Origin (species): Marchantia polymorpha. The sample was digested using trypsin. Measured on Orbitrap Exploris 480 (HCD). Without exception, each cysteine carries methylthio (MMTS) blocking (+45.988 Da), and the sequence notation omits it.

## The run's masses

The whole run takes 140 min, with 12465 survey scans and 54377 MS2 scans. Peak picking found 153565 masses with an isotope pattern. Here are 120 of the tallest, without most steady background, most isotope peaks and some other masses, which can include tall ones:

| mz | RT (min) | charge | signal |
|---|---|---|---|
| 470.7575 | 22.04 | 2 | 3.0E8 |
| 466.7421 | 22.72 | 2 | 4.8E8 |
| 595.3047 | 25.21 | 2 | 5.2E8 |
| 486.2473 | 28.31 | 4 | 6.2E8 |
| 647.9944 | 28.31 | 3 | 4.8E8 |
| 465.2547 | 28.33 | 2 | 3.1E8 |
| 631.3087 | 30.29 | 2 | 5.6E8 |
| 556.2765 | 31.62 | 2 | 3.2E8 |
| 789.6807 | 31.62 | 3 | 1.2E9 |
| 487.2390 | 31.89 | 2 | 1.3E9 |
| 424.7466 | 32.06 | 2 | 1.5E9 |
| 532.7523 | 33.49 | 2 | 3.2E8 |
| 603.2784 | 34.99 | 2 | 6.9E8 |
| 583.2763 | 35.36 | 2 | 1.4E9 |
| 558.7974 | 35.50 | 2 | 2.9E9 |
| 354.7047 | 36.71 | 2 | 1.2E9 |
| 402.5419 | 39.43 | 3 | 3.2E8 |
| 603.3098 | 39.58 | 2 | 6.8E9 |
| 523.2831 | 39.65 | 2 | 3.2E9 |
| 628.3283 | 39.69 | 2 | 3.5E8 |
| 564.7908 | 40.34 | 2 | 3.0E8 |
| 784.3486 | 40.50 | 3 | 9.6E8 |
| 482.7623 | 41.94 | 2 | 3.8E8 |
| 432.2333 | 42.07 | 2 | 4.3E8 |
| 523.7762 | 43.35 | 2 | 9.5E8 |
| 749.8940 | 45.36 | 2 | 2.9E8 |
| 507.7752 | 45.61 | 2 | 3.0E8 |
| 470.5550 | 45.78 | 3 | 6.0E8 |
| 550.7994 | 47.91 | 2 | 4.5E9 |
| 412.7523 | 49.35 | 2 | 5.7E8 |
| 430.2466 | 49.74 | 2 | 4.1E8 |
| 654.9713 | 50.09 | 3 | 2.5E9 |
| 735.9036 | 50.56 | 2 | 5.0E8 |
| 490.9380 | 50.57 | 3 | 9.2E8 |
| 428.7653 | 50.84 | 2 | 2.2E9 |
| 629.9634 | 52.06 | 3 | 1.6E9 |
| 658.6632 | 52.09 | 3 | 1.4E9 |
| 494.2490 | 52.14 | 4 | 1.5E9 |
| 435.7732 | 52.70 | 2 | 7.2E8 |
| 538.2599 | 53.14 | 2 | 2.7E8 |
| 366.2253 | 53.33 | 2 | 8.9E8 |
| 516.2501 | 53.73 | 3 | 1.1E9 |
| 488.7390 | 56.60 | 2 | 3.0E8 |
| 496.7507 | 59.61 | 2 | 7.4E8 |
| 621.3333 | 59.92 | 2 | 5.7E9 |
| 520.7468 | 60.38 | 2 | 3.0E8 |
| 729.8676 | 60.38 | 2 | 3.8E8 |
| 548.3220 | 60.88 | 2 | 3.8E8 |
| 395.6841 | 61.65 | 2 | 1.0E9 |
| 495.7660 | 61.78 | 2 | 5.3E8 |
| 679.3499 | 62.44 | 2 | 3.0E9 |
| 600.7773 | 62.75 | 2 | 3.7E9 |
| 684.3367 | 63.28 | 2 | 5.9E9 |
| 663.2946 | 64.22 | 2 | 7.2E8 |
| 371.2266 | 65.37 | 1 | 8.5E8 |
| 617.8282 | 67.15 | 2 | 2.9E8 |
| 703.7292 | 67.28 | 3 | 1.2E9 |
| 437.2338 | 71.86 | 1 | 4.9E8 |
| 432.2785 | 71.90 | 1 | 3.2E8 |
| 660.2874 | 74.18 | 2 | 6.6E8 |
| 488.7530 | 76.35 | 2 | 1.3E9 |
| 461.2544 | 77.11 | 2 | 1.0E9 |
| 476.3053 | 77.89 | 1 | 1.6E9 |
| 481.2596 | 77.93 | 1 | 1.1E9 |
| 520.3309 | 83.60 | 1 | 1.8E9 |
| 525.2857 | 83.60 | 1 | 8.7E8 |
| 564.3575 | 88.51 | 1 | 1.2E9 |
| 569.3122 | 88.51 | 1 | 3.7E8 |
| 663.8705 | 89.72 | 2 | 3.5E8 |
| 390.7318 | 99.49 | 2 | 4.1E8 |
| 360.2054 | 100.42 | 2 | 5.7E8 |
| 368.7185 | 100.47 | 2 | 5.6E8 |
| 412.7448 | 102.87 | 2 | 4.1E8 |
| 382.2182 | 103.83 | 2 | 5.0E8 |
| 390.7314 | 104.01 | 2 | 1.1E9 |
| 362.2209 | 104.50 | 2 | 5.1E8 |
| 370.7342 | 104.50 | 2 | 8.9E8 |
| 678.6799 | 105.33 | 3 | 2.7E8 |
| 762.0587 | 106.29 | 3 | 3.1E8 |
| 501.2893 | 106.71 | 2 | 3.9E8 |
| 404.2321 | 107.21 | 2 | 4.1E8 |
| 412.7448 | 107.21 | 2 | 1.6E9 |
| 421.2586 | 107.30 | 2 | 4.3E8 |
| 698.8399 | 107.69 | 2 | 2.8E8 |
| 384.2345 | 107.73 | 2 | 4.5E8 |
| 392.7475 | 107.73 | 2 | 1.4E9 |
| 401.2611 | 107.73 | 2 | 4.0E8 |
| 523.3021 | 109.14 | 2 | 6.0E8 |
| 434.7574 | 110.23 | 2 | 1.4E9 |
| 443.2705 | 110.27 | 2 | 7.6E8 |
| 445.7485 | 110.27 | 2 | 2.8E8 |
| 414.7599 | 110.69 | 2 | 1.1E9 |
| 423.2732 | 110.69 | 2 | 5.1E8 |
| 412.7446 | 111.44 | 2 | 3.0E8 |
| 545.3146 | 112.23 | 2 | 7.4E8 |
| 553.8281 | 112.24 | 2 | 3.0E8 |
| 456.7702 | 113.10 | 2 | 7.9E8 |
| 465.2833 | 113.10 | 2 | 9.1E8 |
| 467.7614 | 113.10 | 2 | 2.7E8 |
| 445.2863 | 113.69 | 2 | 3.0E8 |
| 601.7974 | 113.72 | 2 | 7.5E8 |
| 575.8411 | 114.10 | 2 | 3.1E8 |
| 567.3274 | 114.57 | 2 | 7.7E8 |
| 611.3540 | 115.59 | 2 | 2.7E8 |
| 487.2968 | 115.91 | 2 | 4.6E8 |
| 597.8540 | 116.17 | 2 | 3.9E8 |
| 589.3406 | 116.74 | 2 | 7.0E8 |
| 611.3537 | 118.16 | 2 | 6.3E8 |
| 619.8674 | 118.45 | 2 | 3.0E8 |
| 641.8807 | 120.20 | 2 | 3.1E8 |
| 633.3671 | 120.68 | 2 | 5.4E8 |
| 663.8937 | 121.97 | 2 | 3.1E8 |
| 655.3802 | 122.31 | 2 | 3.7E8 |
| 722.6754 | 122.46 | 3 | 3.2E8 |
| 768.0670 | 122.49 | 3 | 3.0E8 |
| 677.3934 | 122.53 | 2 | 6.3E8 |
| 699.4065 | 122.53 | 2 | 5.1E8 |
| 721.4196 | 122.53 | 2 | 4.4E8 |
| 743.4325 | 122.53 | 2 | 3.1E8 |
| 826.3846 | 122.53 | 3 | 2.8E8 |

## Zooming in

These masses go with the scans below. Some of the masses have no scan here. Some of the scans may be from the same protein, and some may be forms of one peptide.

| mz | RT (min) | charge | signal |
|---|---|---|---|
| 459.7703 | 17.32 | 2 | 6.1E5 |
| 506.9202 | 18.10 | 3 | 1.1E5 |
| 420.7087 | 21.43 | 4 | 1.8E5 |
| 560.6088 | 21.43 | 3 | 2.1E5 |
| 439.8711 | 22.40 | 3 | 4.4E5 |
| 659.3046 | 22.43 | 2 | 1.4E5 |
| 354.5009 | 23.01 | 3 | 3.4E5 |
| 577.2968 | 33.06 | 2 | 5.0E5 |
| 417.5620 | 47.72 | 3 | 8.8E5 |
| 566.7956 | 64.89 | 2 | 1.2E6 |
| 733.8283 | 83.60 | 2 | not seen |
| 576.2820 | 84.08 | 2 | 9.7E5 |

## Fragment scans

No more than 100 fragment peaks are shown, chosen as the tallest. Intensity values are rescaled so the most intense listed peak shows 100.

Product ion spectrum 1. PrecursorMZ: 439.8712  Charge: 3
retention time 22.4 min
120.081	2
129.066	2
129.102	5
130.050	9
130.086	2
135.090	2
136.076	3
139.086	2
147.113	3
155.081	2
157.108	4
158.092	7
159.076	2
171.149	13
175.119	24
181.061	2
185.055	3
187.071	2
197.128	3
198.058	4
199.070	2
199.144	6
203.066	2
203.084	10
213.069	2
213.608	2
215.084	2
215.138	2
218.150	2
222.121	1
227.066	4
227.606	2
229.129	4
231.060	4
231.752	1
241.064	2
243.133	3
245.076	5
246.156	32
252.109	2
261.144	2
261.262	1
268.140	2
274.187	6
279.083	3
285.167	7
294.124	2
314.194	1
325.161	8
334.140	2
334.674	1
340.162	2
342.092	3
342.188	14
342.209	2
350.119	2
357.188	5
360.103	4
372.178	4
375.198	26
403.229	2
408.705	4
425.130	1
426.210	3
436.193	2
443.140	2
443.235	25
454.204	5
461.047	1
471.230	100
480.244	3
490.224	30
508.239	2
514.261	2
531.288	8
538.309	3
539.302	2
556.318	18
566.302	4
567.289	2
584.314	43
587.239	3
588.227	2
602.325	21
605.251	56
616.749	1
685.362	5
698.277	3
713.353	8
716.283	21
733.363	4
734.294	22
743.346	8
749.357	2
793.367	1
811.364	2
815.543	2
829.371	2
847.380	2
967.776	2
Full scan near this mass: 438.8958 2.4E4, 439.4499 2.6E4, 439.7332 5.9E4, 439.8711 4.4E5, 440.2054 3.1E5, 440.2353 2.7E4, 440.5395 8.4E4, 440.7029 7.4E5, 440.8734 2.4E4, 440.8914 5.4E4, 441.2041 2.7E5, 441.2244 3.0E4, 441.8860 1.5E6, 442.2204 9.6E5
Annotation: b4+ (471.230), y5+ (605.251), b5+ (584.314), y2+ (246.156), y4+ (490.224), y3+ (375.198), a4+ (443.235), y1+ (175.119), y6+ (734.294), y6-H2O+ (716.283), a5+ (556.318), b3+ (342.188), b3-NH3+ (325.161), b6+ (713.353), y1-NH3+ (158.092), b2+ (285.167), a6+ (685.362), internal ED (245.076), b4-NH3+ (454.204), y3-H2O+ (357.188), y2-NH3+ (229.129), internal ED-H2O (227.066), b5-H2O+ (566.302), internal EDD (360.103), internal ELE (372.178), y1-H2O+ (157.108), internal DD (231.060), internal EL (243.133), internal EDD-H2O (342.092), y5-H2O+ (587.239), y7+ (847.380), internal EL-CO (215.138), y5-NH3+ (588.227), b2-NH3+ (268.140), internal DD-CO (203.066), b4-NH3++ (227.606), internal GE-CO (159.076), internal GE (187.071), b7-NH3+ (811.364), y7-H2O+ (829.371), b5-NH3+ (567.289), y5-H2O++ (294.124), a3+ (314.194)
First choice: RQGELEDDEAR
Estimated confidence: 99%
Source protein: Uncharacterized protein (AXG93_812s1170, A0A176VZF7)
Probably co-isolated: M(ox)MAQEVR, 2+, precursor 440.70. Ions: y2+ (274.187), b2+ (279.083), b3+ (350.119), y3+ (403.229), y4+ (531.288), y5+ (602.325), y6+ (733.363)

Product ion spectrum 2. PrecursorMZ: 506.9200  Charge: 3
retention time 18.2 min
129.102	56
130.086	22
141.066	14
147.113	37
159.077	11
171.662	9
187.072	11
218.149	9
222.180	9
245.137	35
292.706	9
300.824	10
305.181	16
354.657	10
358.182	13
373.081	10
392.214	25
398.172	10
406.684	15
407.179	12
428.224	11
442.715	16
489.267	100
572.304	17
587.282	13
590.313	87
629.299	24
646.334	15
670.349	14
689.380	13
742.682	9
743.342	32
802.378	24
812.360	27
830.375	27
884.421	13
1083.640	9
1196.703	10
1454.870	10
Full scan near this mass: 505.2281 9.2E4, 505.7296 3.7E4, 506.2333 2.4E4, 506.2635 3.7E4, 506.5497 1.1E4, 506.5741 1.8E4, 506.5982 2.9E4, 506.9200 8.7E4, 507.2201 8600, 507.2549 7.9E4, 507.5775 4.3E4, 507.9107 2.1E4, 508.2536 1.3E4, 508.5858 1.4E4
Annotation: y5+ (489.267), y6+ (590.313), y1-H2O+ (129.102), y1+ (147.113), y5++ (245.137), b7+ (743.342), b8+ (830.375), b8-H2O+ (812.360), y4+ (392.214), b6+ (629.299), a8+ (802.378), y1-NH3+ (130.086), y6-H2O+ (572.304), y3+ (305.181), b8-H2O++ (406.684), internal SA-H2O (141.066), b3+ (358.182), y7+ (689.380), b8-NH3++ (407.179), internal SA (159.077), internal RPSS (428.224), y2+ (218.149)
First choice: SNRPSSNSVTPSSAK
Estimated confidence: 99%
Source protein: Uncharacterized protein (AXG93_3817s1060, A0A176W0E5)

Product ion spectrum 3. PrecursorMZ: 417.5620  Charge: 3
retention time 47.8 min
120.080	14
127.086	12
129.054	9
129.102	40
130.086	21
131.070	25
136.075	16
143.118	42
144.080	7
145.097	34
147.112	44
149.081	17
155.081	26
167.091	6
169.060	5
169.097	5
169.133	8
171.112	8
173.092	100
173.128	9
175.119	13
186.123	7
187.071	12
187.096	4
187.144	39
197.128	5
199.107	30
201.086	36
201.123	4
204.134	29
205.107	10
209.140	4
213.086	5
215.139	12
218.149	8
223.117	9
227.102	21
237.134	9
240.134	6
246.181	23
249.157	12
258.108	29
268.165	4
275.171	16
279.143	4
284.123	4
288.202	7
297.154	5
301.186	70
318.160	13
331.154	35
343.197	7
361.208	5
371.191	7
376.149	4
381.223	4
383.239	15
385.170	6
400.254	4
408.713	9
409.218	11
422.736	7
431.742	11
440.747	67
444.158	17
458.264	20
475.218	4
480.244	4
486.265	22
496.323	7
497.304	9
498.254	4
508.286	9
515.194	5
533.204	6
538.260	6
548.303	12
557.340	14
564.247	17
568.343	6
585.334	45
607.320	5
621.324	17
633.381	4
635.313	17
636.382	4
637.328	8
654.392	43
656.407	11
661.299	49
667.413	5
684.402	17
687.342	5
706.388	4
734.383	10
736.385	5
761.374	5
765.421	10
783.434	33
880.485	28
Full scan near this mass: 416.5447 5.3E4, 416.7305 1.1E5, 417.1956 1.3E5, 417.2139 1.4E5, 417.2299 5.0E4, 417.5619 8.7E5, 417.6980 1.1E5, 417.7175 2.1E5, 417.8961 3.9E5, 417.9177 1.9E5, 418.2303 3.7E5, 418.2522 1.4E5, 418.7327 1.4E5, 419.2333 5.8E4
Annotation: a2+ (173.092), y8++ (440.747), y1+ (147.112), y6+ (654.392), y1-H2O+ (129.102), b2+ (201.086), y7+ (783.434), b3+ (258.108), y8+ (880.485), y2+ (246.181), y1-NH3+ (130.086), internal PEGTIH (635.313), y3+ (383.239), internal GTIH (409.218), y8-H2O++ (431.742), y7-H2O+ (765.421), b4+ (371.191), a4+ (343.197), y4+ (496.323), internal PEGT (385.170), y6-H2O+ (636.382), internal GLP (268.165), internal PEGTI (498.254), internal PEG (284.123)
First choice: AEGLPEGTIHVK
Estimated confidence: 99%
Source protein: glutamate synthase (NADH) (Mp_1g25420, A0AAF6AU64)
Probably co-isolated: RESLVVAPVPGK, 3+, precursor 417.92. Ions: y2+ (204.134), y3+ (301.186), y4+ (400.254), b4+ (486.265), y5+ (497.304), y6+ (568.343), b5+ (585.334), y7+ (667.413), b6+ (684.402)

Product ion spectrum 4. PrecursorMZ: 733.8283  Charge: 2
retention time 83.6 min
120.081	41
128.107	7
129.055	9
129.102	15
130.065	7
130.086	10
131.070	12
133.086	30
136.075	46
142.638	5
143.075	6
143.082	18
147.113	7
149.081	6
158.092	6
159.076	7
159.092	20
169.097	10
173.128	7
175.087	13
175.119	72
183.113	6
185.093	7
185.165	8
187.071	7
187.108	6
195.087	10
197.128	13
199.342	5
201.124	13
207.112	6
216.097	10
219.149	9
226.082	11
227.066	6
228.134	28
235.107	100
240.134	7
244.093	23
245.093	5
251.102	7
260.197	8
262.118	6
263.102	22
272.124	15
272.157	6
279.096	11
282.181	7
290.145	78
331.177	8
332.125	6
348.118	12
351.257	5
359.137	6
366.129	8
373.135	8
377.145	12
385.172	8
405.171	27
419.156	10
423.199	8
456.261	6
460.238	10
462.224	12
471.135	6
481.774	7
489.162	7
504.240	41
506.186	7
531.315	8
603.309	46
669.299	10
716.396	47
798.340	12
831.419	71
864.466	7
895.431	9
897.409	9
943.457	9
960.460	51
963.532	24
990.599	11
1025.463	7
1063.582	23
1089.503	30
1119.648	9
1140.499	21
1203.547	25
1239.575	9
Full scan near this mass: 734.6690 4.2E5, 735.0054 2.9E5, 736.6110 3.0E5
Annotation: a2+ (235.107), y2+ (290.145), y1+ (175.119), y7+ (831.419), y8+ (960.460), y6+ (716.396), y5+ (603.309), y4+ (504.240), immonium F (120.081), y9+ (1089.503), y3+ (405.171), y10+ (1203.547), internal NE (244.093), b2+ (263.102), b3+ (377.145), internal NE-H2O (226.082), internal NE-CO (216.097), internal NEE (373.135), b4+ (506.186), b4-NH3+ (489.162), internal FN (262.118), y1-NH3+ (158.092), b3-H2O+ (359.137), b2-H2O+ (245.093)
First choice: DFNEEDLVVDDR isolated at M+1
Estimated confidence: 99%
Source protein: glutamate synthase (NADH) (Mp_1g25420, A0AAF6AU64)

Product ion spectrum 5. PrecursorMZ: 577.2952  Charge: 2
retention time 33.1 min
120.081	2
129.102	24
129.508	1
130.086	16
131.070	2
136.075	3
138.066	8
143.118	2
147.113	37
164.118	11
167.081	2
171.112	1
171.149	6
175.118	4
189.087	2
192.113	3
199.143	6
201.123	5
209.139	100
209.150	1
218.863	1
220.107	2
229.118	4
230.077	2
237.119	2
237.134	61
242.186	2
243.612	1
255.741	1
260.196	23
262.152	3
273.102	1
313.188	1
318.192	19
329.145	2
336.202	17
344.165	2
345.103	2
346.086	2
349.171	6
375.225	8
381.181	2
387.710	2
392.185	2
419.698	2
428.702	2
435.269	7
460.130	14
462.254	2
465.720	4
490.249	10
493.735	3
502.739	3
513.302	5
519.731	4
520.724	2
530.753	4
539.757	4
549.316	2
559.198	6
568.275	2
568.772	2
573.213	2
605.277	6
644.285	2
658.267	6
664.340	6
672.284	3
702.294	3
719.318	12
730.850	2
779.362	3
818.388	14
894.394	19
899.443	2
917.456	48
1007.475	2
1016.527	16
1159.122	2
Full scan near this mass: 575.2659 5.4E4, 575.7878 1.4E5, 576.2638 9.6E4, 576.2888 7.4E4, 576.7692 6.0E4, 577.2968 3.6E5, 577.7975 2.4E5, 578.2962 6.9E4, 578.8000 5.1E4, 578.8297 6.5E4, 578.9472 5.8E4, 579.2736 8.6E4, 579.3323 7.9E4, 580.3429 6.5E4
Annotation: a2+ (209.139), b2+ (237.134), y8+ (917.456), y1+ (147.113), y1-H2O+ (129.102), y2+ (260.196), b8+ (894.394), b3-H2O+ (318.192), b3+ (336.202), y9+ (1016.527), y1-NH3+ (130.086), y7+ (818.388), internal NDDD (460.130), y6+ (719.318), y4+ (490.249), y3+ (375.225), b4+ (435.269), b6+ (664.340), y5+ (605.277), internal VV-CO (171.149), internal VV (199.143), internal DL-CO (201.123), internal DL (229.118), b7+ (779.362), y6-NH3+ (702.294), y8-H2O+ (899.443), internal NDD (345.103), y2-H2O+ (242.186), b9+ (1007.475), b5+ (549.316), internal VND (329.145), internal DDD (346.086), internal ND (230.077), b7-H2O++ (381.181), internal VVN (313.188)
First choice: HVVVNDDDLK
Estimated confidence: 99%
Source protein: glutamate synthase (NADH) (Mp_1g25420, A0AAF6AU64)

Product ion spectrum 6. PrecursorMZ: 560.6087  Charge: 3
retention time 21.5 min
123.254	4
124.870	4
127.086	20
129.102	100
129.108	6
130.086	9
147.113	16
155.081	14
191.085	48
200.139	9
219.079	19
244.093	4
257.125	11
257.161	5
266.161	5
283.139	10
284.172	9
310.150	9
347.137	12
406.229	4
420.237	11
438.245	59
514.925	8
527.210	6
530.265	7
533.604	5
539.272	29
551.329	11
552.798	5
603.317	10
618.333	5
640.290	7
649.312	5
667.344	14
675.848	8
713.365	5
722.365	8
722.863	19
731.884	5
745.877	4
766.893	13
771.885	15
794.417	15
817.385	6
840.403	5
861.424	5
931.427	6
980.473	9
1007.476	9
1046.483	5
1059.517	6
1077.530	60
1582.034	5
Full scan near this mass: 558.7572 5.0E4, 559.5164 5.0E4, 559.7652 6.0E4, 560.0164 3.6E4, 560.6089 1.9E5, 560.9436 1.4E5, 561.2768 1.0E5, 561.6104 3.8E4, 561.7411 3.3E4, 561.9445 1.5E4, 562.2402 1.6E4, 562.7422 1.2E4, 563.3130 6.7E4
Annotation: y1-H2O+ (129.102), y11+ (1077.530), y4+ (438.245), a2+ (191.085), y11++ (539.272), y15-NH3++ (722.863), b2+ (219.079), y1+ (147.113), y8+ (794.417), b2-CH4SO+ (155.081), y14++ (667.344), y16++ (766.893), b3+ (347.137), y5+ (551.329), internal AQG (257.125), y4-H2O+ (420.237), b3-CH4SO+ (283.139), y12++ (603.317), y10+ (980.473), y1-NH3+ (130.086), internal AK (200.139), y2+ (284.172), y15-H2O++ (722.365), y11-H2O++ (530.265), internal PGEGGE (527.210), y11-H2O+ (1059.517), internal GAK (257.161), y2-H2O+ (266.161), internal GEG (244.093)
First choice: M(ox)AQGAKPGEGGELPGHK
Estimated confidence: 99%
Source protein: glutamate synthase (NADH) (Mp_1g25420, A0AAF6AU64)

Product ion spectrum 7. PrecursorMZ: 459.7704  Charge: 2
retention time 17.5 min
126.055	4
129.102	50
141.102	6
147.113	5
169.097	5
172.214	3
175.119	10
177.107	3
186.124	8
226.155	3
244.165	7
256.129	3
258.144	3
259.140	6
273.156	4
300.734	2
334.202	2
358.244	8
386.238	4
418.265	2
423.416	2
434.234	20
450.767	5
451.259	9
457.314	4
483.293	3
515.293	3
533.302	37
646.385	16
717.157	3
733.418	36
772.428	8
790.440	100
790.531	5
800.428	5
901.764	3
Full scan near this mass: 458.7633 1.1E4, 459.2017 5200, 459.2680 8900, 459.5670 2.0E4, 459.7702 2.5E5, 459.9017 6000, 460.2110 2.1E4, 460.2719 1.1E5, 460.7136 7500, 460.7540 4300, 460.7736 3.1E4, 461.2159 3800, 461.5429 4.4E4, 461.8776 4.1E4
Annotation: y8+ (790.440), y5+ (533.302), y7+ (733.418), y4+ (434.234), y6+ (646.385), y1+ (175.119), precursor-NH3++ (451.259), y8-H2O+ (772.428), a4+ (358.244), b2+ (186.124), y2-NH3+ (259.140), precursor-H2O++ (450.767), b2-NH3+ (169.097), b3+ (273.156), b4+ (386.238), b3-NH3+ (256.129), y5-H2O+ (515.293), internal GSI (258.144)
First choice: KGSIVSATR
Estimated confidence: 99%
Source protein: Uncharacterized protein (AXG93_3817s1060, A0A176W0E5)

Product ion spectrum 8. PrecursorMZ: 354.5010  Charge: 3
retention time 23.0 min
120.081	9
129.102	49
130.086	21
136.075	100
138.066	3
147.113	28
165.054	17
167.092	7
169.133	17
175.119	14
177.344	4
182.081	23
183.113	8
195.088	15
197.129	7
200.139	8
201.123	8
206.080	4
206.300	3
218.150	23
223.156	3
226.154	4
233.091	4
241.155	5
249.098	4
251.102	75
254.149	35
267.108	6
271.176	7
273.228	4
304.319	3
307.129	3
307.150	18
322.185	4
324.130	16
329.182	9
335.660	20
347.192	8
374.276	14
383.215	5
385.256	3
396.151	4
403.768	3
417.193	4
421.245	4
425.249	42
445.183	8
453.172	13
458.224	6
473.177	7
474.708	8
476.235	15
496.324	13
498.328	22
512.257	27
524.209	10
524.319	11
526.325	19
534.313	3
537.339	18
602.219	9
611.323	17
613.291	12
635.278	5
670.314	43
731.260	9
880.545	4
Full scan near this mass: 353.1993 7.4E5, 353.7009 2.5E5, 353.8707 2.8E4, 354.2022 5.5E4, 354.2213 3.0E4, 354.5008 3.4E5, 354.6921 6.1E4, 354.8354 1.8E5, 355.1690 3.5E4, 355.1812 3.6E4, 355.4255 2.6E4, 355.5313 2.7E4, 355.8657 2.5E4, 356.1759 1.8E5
Annotation: immonium Y (136.075), y1-H2O+ (129.102), y6+ (670.314), y1+ (147.113), y2+ (218.150), y1-NH3+ (130.086), y6++ (335.660), y5++ (307.150), internal GHE (324.130), y4+ (476.235), internal GHEE (453.172), y5+ (613.291), y3-H2O+ (329.182), a2+ (201.123), y8++ (474.708), y3+ (347.192), y2-H2O+ (200.139), internal DYGH (473.177), y4-H2O+ (458.224), y7++ (417.193), internal HEE (396.151)
First choice: IDYGHEEAK
Estimated confidence: 99%
Source protein: glutamate synthase (NADH) (Mp_1g25420, A0AAF6AU64)

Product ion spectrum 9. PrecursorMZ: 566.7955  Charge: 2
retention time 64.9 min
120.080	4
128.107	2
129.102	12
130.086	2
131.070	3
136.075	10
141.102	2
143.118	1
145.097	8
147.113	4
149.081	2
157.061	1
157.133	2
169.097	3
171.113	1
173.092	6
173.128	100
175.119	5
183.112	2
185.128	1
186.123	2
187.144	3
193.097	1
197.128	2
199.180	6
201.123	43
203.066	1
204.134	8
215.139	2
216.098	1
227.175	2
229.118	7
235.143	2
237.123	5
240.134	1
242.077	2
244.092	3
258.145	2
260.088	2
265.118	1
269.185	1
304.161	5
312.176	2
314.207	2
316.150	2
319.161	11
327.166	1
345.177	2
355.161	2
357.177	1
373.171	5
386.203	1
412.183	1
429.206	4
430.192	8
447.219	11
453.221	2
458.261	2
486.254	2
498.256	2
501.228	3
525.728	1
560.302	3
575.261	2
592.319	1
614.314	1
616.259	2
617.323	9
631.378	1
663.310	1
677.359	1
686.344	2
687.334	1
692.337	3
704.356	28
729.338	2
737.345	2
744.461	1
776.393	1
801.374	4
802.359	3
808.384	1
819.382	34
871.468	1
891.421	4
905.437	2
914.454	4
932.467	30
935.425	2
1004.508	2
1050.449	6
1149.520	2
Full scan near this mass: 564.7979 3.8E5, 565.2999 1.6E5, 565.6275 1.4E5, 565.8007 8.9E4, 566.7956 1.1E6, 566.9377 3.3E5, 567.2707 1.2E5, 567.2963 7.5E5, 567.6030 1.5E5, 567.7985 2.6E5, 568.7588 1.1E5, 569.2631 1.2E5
Annotation: a2+ (173.128), b2+ (201.123), y8+ (819.382), y9+ (932.467), y7+ (704.356), y1-H2O+ (129.102), y3+ (319.161), y4+ (447.219), y6+ (617.323), y2+ (204.134), y4-NH3+ (430.192), internal LD (229.118), internal LL-CO (199.180), internal LDSG (373.171), y8-H2O+ (801.374), y4-H2O+ (429.206), y1+ (147.113), y9-H2O+ (914.454), internal QD (244.092), y5+ (560.302), y8-NH3+ (802.359), b2-H2O+ (183.112), internal DSG (260.088), y1-NH3+ (130.086), b3+ (314.207), internal LL (227.175), y7-H2O+ (686.344), b5-H2O+ (498.256), internal DSG-H2O (242.077), internal SGL (258.145), internal LDS (316.150), y2-H2O+ (186.123), internal GL-CO (143.118), internal LQD (357.177), internal SGLQ (386.203), internal GL (171.113), internal DS (203.066), internal QD-CO (216.098), internal SGL-H2O (240.134), y7-NH3+ (687.334)
First choice: SLLDSGLQDGK
Estimated confidence: 99%
Source protein: glutamate synthase (NADH) (Mp_1g25420, A0AAF6AU64)

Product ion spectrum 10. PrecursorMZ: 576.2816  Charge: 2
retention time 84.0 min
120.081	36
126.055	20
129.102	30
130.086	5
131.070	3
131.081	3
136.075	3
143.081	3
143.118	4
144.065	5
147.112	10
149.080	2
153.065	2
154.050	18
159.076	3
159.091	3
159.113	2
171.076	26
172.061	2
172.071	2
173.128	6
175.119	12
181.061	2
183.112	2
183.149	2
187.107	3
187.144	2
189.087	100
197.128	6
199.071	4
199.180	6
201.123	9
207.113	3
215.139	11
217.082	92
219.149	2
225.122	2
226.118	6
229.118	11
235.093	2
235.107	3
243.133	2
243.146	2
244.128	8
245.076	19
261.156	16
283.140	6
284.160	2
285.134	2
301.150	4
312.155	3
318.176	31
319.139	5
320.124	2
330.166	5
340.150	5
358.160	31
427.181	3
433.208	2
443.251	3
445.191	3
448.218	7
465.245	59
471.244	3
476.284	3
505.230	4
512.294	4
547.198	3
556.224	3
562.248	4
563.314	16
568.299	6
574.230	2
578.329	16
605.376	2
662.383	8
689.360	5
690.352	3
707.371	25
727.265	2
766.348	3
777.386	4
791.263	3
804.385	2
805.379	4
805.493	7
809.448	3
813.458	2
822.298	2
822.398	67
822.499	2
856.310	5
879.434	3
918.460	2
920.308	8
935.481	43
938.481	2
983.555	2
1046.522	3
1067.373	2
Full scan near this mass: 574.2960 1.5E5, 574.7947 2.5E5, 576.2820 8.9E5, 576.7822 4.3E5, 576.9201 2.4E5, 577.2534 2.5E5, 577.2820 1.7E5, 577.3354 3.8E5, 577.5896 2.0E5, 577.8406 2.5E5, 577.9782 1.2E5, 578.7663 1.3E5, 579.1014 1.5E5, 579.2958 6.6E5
Annotation: a2+ (189.087), b2+ (217.082), y7+ (822.398), y4+ (465.245), y8+ (935.481), immonium F (120.081), y3+ (318.176), internal EID (358.160), y1-H2O+ (129.102), y6+ (707.371), internal DE (245.076), y5+ (578.329), y2+ (261.156), internal ID (229.118), internal EI-CO (215.139), y1+ (147.112), internal ID-CO (201.123), y2-NH3+ (244.128), y4-NH3+ (448.218), y1-NH3+ (130.086), y6-H2O+ (689.360), b3+ (330.166), internal FGN (319.139), internal EID-H2O (340.150), y3-NH3+ (301.150), b2-H2O+ (199.071), internal DEIF (505.230), b4+ (445.191), b3-H2O+ (312.155), b4-H2O+ (427.181), internal IDEI (471.244), b5-H2O+ (556.224), y9-H2O+ (1046.522), internal EI-H2O (225.122), y7-H2O+ (804.385), y8-NH3+ (918.460), internal GN (172.071), internal EI (243.133), b5+ (574.230), y2-H2O+ (243.146)
First choice: SEIDEIFGNK
Estimated confidence: 99%
Source protein: Uncharacterized protein (AXG93_3817s1060, A0A176W0E5)
Probably co-isolated: HFDM(ox)EDEFVSSITR, 3+, precursor 576.92. Ions: y1+ (175.119), b2+ (285.134), y4+ (476.284), b4+ (547.198), y5+ (563.314), y6+ (662.383), b6+ (791.263), y7+ (809.448), b7+ (920.308), b8+ (1067.373)

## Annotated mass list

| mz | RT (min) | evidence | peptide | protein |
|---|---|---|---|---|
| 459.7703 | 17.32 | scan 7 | KGSIVSATR | Uncharacterized protein (A0A176W0E5) |
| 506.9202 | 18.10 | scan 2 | SNRPSSNSVTPSSAK | Uncharacterized protein (A0A176W0E5) |
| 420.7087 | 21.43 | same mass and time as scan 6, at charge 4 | M(ox)AQGAKPGEGGELPGHK | glutamate synthase (NADH) (A0AAF6AU64) |
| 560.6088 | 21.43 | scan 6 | M(ox)AQGAKPGEGGELPGHK | glutamate synthase (NADH) (A0AAF6AU64) |
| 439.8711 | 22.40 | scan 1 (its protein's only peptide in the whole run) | RQGELEDDEAR | Uncharacterized protein (A0A176VZF7) (rests on one peptide) |
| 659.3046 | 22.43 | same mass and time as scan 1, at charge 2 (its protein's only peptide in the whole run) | RQGELEDDEAR | Uncharacterized protein (A0A176VZF7) (rests on one peptide) |
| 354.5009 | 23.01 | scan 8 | IDYGHEEAK | glutamate synthase (NADH) (A0AAF6AU64) |
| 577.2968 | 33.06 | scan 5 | HVVVNDDDLK | glutamate synthase (NADH) (A0AAF6AU64) |
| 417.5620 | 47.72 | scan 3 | AEGLPEGTIHVK | glutamate synthase (NADH) (A0AAF6AU64) |
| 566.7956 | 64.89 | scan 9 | SLLDSGLQDGK | glutamate synthase (NADH) (A0AAF6AU64) |
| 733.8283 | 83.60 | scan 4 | DFNEEDLVVDDR isolated at M+1 | glutamate synthase (NADH) (A0AAF6AU64) |
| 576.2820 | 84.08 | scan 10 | SEIDEIFGNK | Uncharacterized protein (A0A176W0E5) |

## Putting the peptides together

- Scans 2, 7 and 10: 3 peptides of Uncharacterized protein (AXG93_3817s1060, A0A176W0E5). These scans cover residues 10-18, 60-69 and 108-122 of its 186 residues.
- Scans 3, 4, 5, 6, 8 and 9: 6 peptides of glutamate synthase (NADH) (Mp_1g25420, A0AAF6AU64). These scans cover residues 547-556, 1119-1135, 1448-1459, 2015-2025, 2086-2094 and 2229-2240 of its 2331 residues.